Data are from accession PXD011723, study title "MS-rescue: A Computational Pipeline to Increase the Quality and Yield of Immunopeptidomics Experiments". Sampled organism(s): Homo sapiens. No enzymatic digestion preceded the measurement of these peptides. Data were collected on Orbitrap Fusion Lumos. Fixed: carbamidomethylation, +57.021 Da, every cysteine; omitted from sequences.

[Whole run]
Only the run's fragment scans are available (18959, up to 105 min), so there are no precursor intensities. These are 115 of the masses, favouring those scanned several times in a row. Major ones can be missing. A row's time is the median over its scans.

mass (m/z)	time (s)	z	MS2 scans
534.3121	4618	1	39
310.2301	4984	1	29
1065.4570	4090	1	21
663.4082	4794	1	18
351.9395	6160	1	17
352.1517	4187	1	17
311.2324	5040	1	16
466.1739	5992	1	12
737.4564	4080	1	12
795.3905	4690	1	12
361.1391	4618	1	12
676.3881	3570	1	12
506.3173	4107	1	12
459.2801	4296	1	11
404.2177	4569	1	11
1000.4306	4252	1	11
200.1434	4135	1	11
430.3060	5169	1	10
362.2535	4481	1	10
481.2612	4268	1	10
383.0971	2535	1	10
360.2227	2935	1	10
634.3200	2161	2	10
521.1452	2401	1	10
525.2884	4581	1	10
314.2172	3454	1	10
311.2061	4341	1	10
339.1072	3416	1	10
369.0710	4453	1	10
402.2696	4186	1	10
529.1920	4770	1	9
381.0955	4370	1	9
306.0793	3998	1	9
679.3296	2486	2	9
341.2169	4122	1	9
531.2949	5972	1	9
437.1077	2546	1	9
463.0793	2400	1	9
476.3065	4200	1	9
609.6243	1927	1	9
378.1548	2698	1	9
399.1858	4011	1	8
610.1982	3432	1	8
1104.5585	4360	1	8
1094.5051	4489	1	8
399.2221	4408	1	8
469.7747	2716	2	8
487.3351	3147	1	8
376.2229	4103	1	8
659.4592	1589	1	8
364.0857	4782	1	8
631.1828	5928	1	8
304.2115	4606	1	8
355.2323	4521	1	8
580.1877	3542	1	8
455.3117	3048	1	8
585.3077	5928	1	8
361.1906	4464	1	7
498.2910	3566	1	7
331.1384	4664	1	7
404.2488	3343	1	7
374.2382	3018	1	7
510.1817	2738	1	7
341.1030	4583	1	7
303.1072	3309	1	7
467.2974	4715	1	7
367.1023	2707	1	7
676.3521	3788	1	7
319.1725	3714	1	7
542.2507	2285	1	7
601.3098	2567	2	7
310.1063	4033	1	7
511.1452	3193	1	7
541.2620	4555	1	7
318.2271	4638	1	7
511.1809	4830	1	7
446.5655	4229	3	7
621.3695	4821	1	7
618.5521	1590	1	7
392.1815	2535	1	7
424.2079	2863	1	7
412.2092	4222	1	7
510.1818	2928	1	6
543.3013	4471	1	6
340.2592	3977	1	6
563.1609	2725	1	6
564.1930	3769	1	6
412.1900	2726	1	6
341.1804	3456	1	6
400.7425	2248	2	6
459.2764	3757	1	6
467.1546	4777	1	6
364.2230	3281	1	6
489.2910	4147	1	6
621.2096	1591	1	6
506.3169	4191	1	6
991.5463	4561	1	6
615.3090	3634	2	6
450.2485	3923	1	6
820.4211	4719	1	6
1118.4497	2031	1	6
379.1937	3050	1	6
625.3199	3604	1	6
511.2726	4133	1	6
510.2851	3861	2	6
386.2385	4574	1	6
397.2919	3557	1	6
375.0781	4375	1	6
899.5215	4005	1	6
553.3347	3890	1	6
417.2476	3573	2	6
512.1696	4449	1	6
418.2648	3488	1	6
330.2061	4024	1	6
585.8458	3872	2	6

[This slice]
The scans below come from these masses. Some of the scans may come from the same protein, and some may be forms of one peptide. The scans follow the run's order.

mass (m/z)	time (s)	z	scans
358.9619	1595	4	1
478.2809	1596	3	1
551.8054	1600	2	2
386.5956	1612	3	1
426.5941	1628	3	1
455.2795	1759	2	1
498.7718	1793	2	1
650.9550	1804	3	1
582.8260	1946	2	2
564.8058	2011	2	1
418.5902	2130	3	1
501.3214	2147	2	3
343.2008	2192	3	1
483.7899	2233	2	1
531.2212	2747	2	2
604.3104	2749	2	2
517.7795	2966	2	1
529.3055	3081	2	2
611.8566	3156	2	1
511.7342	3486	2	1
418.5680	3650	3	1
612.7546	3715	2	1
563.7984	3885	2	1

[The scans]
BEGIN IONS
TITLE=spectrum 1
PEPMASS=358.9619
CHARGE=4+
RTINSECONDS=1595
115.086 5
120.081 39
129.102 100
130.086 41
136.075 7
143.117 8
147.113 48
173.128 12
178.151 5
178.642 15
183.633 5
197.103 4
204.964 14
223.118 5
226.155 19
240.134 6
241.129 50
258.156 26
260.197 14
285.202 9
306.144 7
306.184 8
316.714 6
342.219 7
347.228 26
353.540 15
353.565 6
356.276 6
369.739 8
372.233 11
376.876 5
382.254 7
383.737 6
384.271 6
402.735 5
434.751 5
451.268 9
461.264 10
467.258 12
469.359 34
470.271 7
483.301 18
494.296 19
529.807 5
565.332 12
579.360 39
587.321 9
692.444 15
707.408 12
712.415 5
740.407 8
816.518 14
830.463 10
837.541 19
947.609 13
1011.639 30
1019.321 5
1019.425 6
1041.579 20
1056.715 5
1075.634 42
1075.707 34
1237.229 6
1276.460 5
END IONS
Peak identities:
120.081  immonium F
129.102  y1-18
130.086  y1-17
147.113  y1
241.129  b2-17
258.156  b2
260.197  y2
306.144  int AFS
306.184  b5^2
347.228  y3
382.254  int RPK
402.735  y7-18^2
434.751  b7^2
461.264  b8-18^2
467.258  y8-17^2
470.271  b8^2
483.301  b4
494.296  y4
565.332  y5
587.321  b10^2
740.407  b6
Top hit: TRPKQEKAFSLK, probability 99%

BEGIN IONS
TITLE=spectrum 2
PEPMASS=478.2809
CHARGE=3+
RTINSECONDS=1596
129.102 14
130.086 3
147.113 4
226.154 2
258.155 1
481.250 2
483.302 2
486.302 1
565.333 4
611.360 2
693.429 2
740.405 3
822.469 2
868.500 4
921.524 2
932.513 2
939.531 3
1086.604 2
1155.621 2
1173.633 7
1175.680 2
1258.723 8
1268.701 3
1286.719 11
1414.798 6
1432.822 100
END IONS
Same neutral mass as scan 1, in a different charge state and at about the same time. The peaks in common include scan 1's b2, b4, b6, y1 and y5.
Peak identities:
129.102  y1-18
130.086  y1-17
147.113  y1
258.155  b2
483.302  b4
565.333  y5
611.360  b5
693.429  y6
740.405  b6
822.469  y7
868.500  b7
921.524  b8-18
932.513  y8-18
939.531  b8
1086.604  b9
1155.621  b10-18
1173.633  b10
1175.680  y10
1258.723  a11
1268.701  b11-18
1286.719  b11
1432.822  prec
Top hit: TRPKQEKAFSLK, probability 99%

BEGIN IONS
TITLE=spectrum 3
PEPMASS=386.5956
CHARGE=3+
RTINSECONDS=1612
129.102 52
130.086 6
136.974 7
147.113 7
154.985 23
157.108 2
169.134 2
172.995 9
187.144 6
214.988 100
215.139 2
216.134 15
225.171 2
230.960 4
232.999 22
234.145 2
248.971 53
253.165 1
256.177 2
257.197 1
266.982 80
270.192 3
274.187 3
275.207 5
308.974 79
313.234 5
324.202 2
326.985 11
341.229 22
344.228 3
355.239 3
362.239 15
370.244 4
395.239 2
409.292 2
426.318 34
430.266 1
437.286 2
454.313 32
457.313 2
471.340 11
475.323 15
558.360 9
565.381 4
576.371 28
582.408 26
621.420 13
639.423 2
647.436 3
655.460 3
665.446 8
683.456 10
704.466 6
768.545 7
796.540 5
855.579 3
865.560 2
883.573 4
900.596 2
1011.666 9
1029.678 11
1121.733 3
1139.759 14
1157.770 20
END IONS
Peak identities:
129.102  y1-18
130.086  y1-17
147.113  y1
253.165  b2-17
257.197  y2-18
270.192  b2
275.207  y2
313.234  a3
324.202  b3-17
341.229  b3
344.228  y3-18
362.239  y3
426.318  a4
430.266  int KTLS
437.286  b4-17
454.313  b4
457.313  y4-18
475.323  y4
558.360  y5-18
565.381  b5-17
576.371  y5
582.408  b5
655.460  a6
665.446  b6-18
683.456  b6
704.466  y6
768.545  a7
796.540  b7
855.579  a8
865.560  b8-18
883.573  b8
1011.666  b9
1157.770  prec
Top hit: RLALKTLSKK, probability 99%

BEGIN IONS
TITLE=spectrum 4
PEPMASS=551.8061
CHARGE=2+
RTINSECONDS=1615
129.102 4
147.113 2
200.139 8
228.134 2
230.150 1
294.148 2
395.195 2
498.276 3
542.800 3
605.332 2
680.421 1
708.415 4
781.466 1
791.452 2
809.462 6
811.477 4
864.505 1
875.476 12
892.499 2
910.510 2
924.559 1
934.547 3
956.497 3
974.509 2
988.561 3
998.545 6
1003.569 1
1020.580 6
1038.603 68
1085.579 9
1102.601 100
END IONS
Peak identities:
129.102  y1-18
147.113  y1
200.139  a2
228.134  b2
230.150  y2-64
294.148  y2
395.195  y3
498.276  b4
542.800  prec-18^2
605.332  y5
680.421  a6
708.415  b6
781.466  a7
791.452  b7-18
809.462  b7
811.477  y7-64
875.476  y7
892.499  b8-64
924.559  y8-64
956.497  b8
988.561  y8
1102.601  prec
Top hit: NINRPLTM(ox)K, probability 99%

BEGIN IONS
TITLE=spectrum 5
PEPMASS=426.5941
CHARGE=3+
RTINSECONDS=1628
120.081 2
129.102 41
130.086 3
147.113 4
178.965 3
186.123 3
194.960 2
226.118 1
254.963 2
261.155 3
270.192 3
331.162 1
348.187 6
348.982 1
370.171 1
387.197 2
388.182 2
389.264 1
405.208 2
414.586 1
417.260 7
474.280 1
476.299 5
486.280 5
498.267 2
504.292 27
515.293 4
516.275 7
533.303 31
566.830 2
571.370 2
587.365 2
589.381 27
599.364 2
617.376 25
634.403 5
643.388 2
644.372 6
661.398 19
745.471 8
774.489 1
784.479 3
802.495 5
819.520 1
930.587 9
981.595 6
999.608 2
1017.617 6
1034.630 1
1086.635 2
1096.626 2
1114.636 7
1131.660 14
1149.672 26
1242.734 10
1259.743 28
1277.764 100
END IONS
Peak identities:
120.081  immonium F
129.102  y1-18
130.086  y1-17
147.113  y1
186.123  int KG
261.155  y2
270.192  b2
331.162  y3-17
348.187  y3
387.197  int GKSN
389.264  a3
417.260  b3
476.299  a4
486.280  b4-18
504.292  b4
515.293  y5-18
516.275  y5-17
533.303  y5
589.381  a5
599.364  b5-18
617.376  b5
643.388  y6-18
644.372  y6-17
661.398  y6
745.471  b6
774.489  y7
784.479  b7-18
802.495  b7
930.587  b8
999.608  b9-18
1017.617  b9
1114.636  b10-17
1131.660  b10
1277.764  prec
Top hit: RLFSLKGKSNK, probability 99%

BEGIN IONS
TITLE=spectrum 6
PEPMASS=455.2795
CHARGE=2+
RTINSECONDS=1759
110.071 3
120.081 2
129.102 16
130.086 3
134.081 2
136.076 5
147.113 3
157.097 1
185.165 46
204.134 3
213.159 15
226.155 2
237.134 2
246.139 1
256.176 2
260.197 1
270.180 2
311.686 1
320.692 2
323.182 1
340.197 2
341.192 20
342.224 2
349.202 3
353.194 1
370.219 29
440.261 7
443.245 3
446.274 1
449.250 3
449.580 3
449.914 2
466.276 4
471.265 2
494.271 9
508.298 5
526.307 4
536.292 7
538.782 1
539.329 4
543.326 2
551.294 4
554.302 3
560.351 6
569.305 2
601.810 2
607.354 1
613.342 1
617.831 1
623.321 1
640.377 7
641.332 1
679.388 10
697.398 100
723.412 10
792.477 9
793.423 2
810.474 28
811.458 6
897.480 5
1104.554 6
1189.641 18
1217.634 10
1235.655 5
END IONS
Peak identities:
110.071  immonium H
129.102  y1-18
130.086  y1-17
147.113  y1
185.165  a2
204.134  y2
213.159  b2
237.134  int VH
270.180  b3
311.686  y6-18^2
320.692  y6^2
323.182  y3-18
340.197  y7-18^2
341.192  y3
349.202  y7^2
440.261  y4
446.274  prec-18^2
539.329  y5
640.377  y6
679.388  y7-18
697.398  y7
792.477  y8-18
810.474  y8
Top hit: VLGTVVHGK, probability 99%

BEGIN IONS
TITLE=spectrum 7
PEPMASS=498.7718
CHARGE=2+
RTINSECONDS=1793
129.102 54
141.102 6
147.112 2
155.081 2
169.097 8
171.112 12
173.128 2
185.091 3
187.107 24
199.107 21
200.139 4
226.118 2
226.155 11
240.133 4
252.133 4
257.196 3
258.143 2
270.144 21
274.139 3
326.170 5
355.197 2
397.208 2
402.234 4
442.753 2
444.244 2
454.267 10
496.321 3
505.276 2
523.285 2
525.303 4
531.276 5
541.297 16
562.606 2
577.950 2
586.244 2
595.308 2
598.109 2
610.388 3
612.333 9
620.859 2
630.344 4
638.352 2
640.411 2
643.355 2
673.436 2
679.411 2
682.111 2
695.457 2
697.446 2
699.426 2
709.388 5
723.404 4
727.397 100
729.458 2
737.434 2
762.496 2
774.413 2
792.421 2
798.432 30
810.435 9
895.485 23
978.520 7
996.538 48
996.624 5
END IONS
Peak identities:
169.097  y2-18
171.112  a2
185.091  int SP
187.107  y2
199.107  b2
240.133  int EK-18
252.133  b3-18
258.143  int EK
270.144  b3
274.139  y3
326.170  int PVE
355.197  y7-18^2
397.208  b8-17^2
402.234  y4
444.244  int VEKS
454.267  int PVEK
531.276  y5
541.297  int PVEKS
595.308  b6
612.333  y6-18
630.344  y6
638.352  int PVEKSP
709.388  y7-18
723.404  b7
727.397  y7
792.421  b8-18
798.432  y8
810.435  b8
895.485  y9
996.538  prec
Top hit: TPAPVEKSPA, probability 99%

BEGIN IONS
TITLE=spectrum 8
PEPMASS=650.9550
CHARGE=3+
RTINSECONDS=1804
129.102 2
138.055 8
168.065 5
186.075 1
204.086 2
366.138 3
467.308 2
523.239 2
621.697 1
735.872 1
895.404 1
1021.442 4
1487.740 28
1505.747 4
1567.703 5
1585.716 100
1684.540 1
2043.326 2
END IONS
Peak identities: none made
Top hit: no confident match

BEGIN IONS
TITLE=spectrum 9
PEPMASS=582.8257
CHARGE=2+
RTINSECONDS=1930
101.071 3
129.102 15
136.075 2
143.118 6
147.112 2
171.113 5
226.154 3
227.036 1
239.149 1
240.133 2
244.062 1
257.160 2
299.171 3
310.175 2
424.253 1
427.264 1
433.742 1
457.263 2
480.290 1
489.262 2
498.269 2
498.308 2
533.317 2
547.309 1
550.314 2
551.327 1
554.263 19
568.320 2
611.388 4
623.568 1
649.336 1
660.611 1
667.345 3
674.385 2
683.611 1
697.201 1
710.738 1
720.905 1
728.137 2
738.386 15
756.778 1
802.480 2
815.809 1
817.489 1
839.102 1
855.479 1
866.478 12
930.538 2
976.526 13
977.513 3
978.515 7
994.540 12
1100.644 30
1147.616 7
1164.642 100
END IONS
Peak identities:
101.071  immonium Q
129.102  y1-18
136.075  immonium Y
143.118  a2
147.112  y1
171.113  b2
299.171  b3
310.175  y2
427.264  b4
433.742  y7^2
480.290  b5-18
489.262  y8-17^2
498.308  b5
547.309  y9^2
554.263  y4
611.388  b6
667.345  y5
674.385  y6-64
738.386  y6
802.480  y7-64
855.479  b8
866.478  y7
930.538  y8-64
977.513  y8-17
994.540  y8
1164.642  prec
Top hit: AVQKAIPM(ox)YK, probability 99%

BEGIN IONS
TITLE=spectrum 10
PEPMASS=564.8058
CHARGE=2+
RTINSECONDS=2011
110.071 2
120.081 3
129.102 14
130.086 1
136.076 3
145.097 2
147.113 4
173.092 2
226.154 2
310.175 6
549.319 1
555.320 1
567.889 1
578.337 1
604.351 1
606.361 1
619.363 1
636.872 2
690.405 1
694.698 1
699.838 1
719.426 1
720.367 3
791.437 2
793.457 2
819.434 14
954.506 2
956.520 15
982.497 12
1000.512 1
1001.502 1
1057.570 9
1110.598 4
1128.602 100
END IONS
Peak identities:
129.102  y1-18
130.086  y1-17
136.076  immonium Y
145.097  a2
147.113  y1
173.092  b2
310.175  y2
720.367  b6
791.437  a7
793.457  y6
819.434  b7
954.506  a8
956.520  y7
982.497  b8
1057.570  y8
1128.602  prec
Top hit: ATYERVVYK, probability 99%

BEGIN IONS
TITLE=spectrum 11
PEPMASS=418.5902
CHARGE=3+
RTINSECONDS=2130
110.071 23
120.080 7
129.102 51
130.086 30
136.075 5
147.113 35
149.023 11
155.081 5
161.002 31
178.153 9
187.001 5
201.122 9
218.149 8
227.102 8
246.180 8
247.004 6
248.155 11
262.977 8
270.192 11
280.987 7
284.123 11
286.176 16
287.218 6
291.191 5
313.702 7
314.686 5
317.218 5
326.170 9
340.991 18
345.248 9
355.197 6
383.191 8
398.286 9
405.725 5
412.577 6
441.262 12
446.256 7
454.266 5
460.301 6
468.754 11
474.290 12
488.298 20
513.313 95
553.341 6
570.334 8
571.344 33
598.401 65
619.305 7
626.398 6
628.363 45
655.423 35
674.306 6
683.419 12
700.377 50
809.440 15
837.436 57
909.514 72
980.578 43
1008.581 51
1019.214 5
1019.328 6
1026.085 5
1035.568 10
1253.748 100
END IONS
Peak identities:
129.102  y1-18
130.086  y1-17
147.113  y1
246.180  y2
248.155  b4-18^2
270.192  b2
284.123  int GPE
286.176  y5^2
313.702  b5^2
314.686  y6^2
326.170  int PEV
345.248  y3
383.191  int DIGP
398.286  b3
446.256  b8-18^2
474.290  y4
513.313  b4
571.344  y5
598.401  a5
626.398  b5
628.363  y6
655.423  a6
683.419  b6
909.514  b8
1008.581  b9
1253.748  prec
Top hit: RLKDIGPEVVK, probability 99%

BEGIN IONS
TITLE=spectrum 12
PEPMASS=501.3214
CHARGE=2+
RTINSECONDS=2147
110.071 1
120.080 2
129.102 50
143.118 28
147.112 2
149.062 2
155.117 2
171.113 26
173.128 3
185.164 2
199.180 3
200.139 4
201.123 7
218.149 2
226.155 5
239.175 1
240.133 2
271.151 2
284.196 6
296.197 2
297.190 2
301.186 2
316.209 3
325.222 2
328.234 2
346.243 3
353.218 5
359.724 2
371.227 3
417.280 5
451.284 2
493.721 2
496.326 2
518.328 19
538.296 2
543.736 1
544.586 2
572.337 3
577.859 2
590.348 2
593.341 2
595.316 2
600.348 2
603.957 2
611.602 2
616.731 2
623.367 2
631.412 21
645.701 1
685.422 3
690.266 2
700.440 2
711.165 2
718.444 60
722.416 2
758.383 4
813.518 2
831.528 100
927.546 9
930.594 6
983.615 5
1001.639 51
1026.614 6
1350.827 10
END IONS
Peak identities:
129.102  y1-18
143.118  a2
147.112  y1
171.113  b2
200.139  y2-18
201.123  y2-17
218.149  y2
284.196  b3
301.186  int TAK
316.209  y6^2
328.234  y3-18
346.243  y3
353.218  b4-18
359.724  y7^2
371.227  b4
417.280  y4
518.328  y5
631.412  y6
700.440  y7-18
718.444  y7
813.518  y8-18
831.528  y8
930.594  y9
1001.639  prec
Top hit: AVLSITAKAK, probability 99%

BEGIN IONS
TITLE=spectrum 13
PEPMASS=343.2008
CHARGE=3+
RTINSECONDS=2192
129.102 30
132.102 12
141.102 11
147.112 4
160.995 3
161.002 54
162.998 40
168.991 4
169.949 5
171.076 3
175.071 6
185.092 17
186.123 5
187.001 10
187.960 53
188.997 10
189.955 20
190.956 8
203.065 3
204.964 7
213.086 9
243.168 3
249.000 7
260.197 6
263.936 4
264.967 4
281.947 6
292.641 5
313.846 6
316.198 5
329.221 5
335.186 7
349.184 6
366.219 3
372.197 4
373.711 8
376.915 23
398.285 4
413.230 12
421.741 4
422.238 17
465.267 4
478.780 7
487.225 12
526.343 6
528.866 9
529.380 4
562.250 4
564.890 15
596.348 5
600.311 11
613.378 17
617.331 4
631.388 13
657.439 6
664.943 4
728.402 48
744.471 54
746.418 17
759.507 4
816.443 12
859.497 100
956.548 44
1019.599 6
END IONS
Peak identities:
132.102  y1
141.102  a2
243.168  y2-17
260.197  y2
329.221  y5^2
372.197  int SQR
398.285  int RLK
421.741  y7-17^2
478.780  y8^2
487.225  int DSQR
526.343  int QRLK
529.380  y4
657.439  y5
744.471  y6
859.497  y7
956.548  y8
Top hit: APDSQRLKL, probability 99%

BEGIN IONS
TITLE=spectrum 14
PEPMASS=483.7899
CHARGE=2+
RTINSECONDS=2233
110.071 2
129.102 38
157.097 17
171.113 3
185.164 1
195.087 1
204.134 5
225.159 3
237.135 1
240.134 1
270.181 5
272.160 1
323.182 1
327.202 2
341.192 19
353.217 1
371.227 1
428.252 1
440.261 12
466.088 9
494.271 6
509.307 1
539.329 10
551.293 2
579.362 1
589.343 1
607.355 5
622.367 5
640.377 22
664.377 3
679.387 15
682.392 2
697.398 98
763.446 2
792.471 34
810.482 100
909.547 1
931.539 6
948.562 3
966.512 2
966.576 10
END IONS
Against scan 6, the neutral mass is about 57.02 Da heavier. The peaks in common include scan 6's y2, y3, y4, y5, y6, y7 and y8. Moved by the same mass: scan 6's b2 to 270.181 (b3 here), b3 to 327.202 (b4 here).
Peak identities:
110.071  immonium H
129.102  a2
157.097  b2
171.113  int LG
195.087  int HG
204.134  y2
237.135  int VH
270.181  b3
272.160  int LGT
323.182  y3-18
327.202  b4
341.192  y3
371.227  int VLGT
428.252  b5
440.261  y4
509.307  b6-18
539.329  y5
622.367  y6-18
640.377  y6
679.387  y7-18
697.398  y7
763.446  b8
792.471  y8-18
810.482  y8
909.547  y9
966.576  prec
Top hit: GVLGTVVHGK, probability 99%

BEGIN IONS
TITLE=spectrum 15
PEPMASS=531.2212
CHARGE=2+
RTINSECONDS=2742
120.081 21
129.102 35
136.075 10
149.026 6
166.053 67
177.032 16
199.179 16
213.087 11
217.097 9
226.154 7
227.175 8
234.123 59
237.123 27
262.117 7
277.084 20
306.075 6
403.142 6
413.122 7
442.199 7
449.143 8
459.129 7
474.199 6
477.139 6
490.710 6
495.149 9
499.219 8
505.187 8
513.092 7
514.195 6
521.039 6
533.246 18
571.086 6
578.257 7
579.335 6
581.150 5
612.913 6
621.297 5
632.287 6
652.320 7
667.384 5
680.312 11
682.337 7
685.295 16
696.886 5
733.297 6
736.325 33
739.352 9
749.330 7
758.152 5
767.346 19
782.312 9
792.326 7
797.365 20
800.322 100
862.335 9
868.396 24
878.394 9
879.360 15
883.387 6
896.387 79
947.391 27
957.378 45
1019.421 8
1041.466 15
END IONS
Peak identities:
120.081  immonium F
166.053  y1
234.123  a2
262.117  b2
277.084  y2-18
442.199  y7-64^2
474.199  y7^2
499.219  prec-64^2
533.246  b4
621.297  y5-64
652.320  a5
680.312  b5
685.295  y5
736.325  y6-64
739.352  a6
749.330  b6-18
767.346  b6
782.312  y6-18
800.322  y6
868.396  a7
879.360  b7-17
883.387  y7-64
896.387  b7
947.391  y7
Top hit: NFDRFSEM(ox), probability 99%

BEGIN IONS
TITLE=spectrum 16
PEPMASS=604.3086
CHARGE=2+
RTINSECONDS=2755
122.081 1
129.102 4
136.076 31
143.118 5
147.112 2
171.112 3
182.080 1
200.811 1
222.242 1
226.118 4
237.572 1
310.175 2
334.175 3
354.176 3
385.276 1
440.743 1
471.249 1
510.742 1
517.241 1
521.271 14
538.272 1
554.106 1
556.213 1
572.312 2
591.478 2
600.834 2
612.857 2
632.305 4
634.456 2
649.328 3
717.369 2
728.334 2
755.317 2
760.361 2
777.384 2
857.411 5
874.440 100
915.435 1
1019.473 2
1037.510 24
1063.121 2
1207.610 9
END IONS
Peak identities:
129.102  y1-18
136.076  immonium Y
143.118  a2
147.112  y1
171.112  b2
226.118  int PQ
310.175  y2
334.175  b3
354.176  int PQQ
510.742  y8-17^2
517.241  int YPQQ
521.271  y4
632.305  y5-17
649.328  y5
728.334  int PQQPNY
760.361  y6-17
777.384  y6
857.411  y7-17
874.440  y7
1037.510  y8
1207.610  prec
Top hit: GLYPQQPNYK, probability 99%

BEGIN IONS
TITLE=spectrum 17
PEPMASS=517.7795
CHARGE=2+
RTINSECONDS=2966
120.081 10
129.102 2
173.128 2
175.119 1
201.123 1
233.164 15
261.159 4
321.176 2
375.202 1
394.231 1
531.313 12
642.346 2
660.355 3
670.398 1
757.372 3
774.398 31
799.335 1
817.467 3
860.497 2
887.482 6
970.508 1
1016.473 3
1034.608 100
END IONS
Peak identities:
120.081  immonium F
129.102  y1-18
173.128  int LS-28
201.123  int LS
233.164  a2
261.159  b2
321.176  y3
375.202  b3
531.313  y5
642.346  y6-18
660.355  y6
757.372  y7-17
774.398  y7
887.482  y8
Top hit: FLNEPLSSK, probability 99%

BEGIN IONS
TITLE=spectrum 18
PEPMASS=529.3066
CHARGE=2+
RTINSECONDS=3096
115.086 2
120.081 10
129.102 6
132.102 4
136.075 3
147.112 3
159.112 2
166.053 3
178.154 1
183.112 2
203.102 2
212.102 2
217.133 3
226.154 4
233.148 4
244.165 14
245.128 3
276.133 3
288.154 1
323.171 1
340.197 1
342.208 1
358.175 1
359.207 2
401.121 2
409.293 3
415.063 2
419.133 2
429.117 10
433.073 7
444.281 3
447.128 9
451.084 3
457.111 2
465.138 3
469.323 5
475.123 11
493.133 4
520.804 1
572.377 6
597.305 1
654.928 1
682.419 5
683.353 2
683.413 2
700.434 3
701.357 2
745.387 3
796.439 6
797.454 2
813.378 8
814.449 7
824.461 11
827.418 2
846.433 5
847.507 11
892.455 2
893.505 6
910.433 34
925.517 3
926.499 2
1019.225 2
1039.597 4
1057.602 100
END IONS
Peak identities:
120.081  immonium F
129.102  y1-18
147.112  y1
183.112  a2
226.154  y2-18
244.165  y2
342.208  y6-17^2
358.175  b3
444.281  y4
572.377  y5
597.305  b5-17
682.419  y6-18
683.353  b6-18
683.413  y6-17
700.434  y6
701.357  b6
796.439  b7-18
814.449  b7
847.507  y7
1057.602  prec
Top hit: (pyro)-QVFQKSLPK, probability 99%

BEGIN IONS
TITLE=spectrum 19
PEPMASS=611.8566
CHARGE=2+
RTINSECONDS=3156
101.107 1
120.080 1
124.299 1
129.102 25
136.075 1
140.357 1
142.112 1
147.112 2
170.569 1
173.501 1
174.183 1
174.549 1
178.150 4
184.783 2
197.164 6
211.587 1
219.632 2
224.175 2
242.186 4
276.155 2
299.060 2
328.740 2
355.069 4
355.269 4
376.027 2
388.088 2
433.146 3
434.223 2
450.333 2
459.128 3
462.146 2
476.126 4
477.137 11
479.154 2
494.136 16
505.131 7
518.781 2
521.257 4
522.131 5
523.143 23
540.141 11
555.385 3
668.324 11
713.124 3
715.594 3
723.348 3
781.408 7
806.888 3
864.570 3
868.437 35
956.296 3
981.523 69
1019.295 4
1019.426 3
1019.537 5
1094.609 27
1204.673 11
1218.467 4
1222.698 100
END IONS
Peak identities:
101.107  a1
120.080  immonium F
129.102  y1-18
147.112  y1
224.175  b2-18
242.186  b2
276.155  y2
355.269  b3
434.223  y4
521.257  y5
555.385  b5
668.324  y6
781.408  y7
868.437  y8
981.523  y9
1094.609  y10
1222.698  prec
Top hit: KIISIFSGTEK, probability 99%

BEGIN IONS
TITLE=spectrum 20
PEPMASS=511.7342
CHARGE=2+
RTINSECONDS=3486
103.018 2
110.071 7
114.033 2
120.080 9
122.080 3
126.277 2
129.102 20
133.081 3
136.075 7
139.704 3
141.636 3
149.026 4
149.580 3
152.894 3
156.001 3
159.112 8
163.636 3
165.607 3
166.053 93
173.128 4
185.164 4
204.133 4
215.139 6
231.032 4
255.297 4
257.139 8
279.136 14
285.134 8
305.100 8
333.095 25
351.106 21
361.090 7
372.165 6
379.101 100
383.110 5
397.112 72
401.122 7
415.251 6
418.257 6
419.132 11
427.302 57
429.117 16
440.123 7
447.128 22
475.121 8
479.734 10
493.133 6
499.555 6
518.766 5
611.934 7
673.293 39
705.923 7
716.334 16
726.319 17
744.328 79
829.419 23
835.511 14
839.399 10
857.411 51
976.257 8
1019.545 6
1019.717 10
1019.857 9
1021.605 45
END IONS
Peak identities:
110.071  immonium H
120.080  immonium F
166.053  y1
215.139  y2-64
257.139  a2
279.136  y2
285.134  b2
372.165  b3
479.734  prec-64^2
673.293  b6
716.334  a7
726.319  b7-18
744.328  b7
829.419  a8
839.399  b8-18
857.411  b8
Top hit: HFSVSDALM(ox), probability 99%

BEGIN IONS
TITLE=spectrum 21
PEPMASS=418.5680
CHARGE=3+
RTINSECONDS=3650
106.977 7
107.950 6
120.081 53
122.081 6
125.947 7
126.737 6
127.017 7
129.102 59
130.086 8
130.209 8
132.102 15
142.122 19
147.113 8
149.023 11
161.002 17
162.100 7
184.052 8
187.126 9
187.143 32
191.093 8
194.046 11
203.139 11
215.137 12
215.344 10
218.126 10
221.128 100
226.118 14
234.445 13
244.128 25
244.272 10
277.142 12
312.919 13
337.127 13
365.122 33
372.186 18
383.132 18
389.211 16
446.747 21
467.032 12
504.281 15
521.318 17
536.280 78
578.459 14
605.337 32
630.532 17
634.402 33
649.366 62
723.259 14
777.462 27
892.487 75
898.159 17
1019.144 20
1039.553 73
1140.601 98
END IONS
Peak identities:
120.081  immonium F
129.102  y1-18
130.086  y1-17
147.113  y1
187.143  a2
215.137  b2
244.128  int DK
372.186  y3-17
389.211  y3
446.747  y7^2
504.281  int FDKI
536.280  y4
649.366  y5
777.462  y6
892.487  y7
1039.553  y8
1140.601  y9
Top hit: ITFDKIFNQK, probability 99%

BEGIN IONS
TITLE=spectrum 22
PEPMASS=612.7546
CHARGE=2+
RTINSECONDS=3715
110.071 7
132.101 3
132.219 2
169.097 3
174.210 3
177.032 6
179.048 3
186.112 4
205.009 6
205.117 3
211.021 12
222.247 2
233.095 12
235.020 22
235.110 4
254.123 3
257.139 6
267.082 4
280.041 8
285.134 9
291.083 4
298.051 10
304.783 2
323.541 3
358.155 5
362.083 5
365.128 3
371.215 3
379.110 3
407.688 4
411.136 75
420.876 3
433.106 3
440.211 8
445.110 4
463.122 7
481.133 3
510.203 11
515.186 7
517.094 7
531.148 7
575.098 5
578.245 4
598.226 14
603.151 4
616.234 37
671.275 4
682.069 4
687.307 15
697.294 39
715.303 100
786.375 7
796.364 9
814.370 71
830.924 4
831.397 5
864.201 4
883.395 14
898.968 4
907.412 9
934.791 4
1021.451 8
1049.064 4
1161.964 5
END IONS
Peak identities: none made
Top hit: unidentified

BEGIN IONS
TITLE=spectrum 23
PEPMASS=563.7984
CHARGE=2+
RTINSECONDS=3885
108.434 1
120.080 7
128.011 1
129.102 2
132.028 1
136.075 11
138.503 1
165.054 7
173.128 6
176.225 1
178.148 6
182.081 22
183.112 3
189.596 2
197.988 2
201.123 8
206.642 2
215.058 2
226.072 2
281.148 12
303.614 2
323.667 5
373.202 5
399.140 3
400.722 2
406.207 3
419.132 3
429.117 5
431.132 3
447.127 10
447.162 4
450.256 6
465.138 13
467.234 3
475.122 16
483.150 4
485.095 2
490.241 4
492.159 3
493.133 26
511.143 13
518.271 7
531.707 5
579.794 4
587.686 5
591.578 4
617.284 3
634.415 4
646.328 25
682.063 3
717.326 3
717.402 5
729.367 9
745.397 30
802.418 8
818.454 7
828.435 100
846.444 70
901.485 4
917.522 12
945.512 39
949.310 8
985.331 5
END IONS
Peak identities:
120.080  immonium F
136.075  immonium Y
173.128  int VT-28
182.081  y1
183.112  int VT-18
201.123  int VT
281.148  y2
323.667  b5^2
373.202  b6^2
518.271  b4
646.328  b5
717.402  a6
745.397  b6
818.454  a7
828.435  b7-18
846.444  b7
917.522  a8
945.512  b8
Top hit: VRFDQVTVY, probability 98%

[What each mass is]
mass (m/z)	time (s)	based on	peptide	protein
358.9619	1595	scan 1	TRPKQEKAFSLK	MTDH
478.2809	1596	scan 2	TRPKQEKAFSLK	MTDH
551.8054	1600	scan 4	NINRPLTM(ox)K	GATA3
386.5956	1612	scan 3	RLALKTLSKK	TSR1
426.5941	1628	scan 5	RLFSLKGKSNK	NCAPD3
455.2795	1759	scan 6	VLGTVVHGK	MTCH2
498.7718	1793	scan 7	TPAPVEKSPA	H1-5
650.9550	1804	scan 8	unknown	-
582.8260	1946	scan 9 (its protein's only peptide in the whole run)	AVQKAIPM(ox)YK	ATP6V1E1 (rests on one peptide)
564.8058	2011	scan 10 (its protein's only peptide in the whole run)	ATYERVVYK	RPP14 (rests on one peptide)
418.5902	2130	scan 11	RLKDIGPEVVK	HSD17B4
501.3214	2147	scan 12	AVLSITAKAK	PSMD1
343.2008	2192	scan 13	APDSQRLKL	SMC3
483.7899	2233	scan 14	GVLGTVVHGK	MTCH2
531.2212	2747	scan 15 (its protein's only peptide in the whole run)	NFDRFSEM(ox)	PTGES3 (rests on one peptide)
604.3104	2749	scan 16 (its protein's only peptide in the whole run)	GLYPQQPNYK	ARID1B (rests on one peptide)
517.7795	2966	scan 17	FLNEPLSSK	KNL1
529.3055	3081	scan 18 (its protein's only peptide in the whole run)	(pyro)-QVFQKSLPK	LPIN2 (rests on one peptide)
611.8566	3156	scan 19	KIISIFSGTEK	PAK2
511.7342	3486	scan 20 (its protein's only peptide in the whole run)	HFSVSDALM(ox)	DIDO1 (rests on one peptide)
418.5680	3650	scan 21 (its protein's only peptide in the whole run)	ITFDKIFNQK	GRK3 (rests on one peptide)
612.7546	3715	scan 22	unknown	-
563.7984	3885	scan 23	VRFDQVTVY	CSRNP2

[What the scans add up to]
- Scans 6 and 14: 2 peptides of Mitochondrial carrier homolog 2 (MTCH2, Q9Y6C9). These scans cover residues 81-90 of its 303 residues.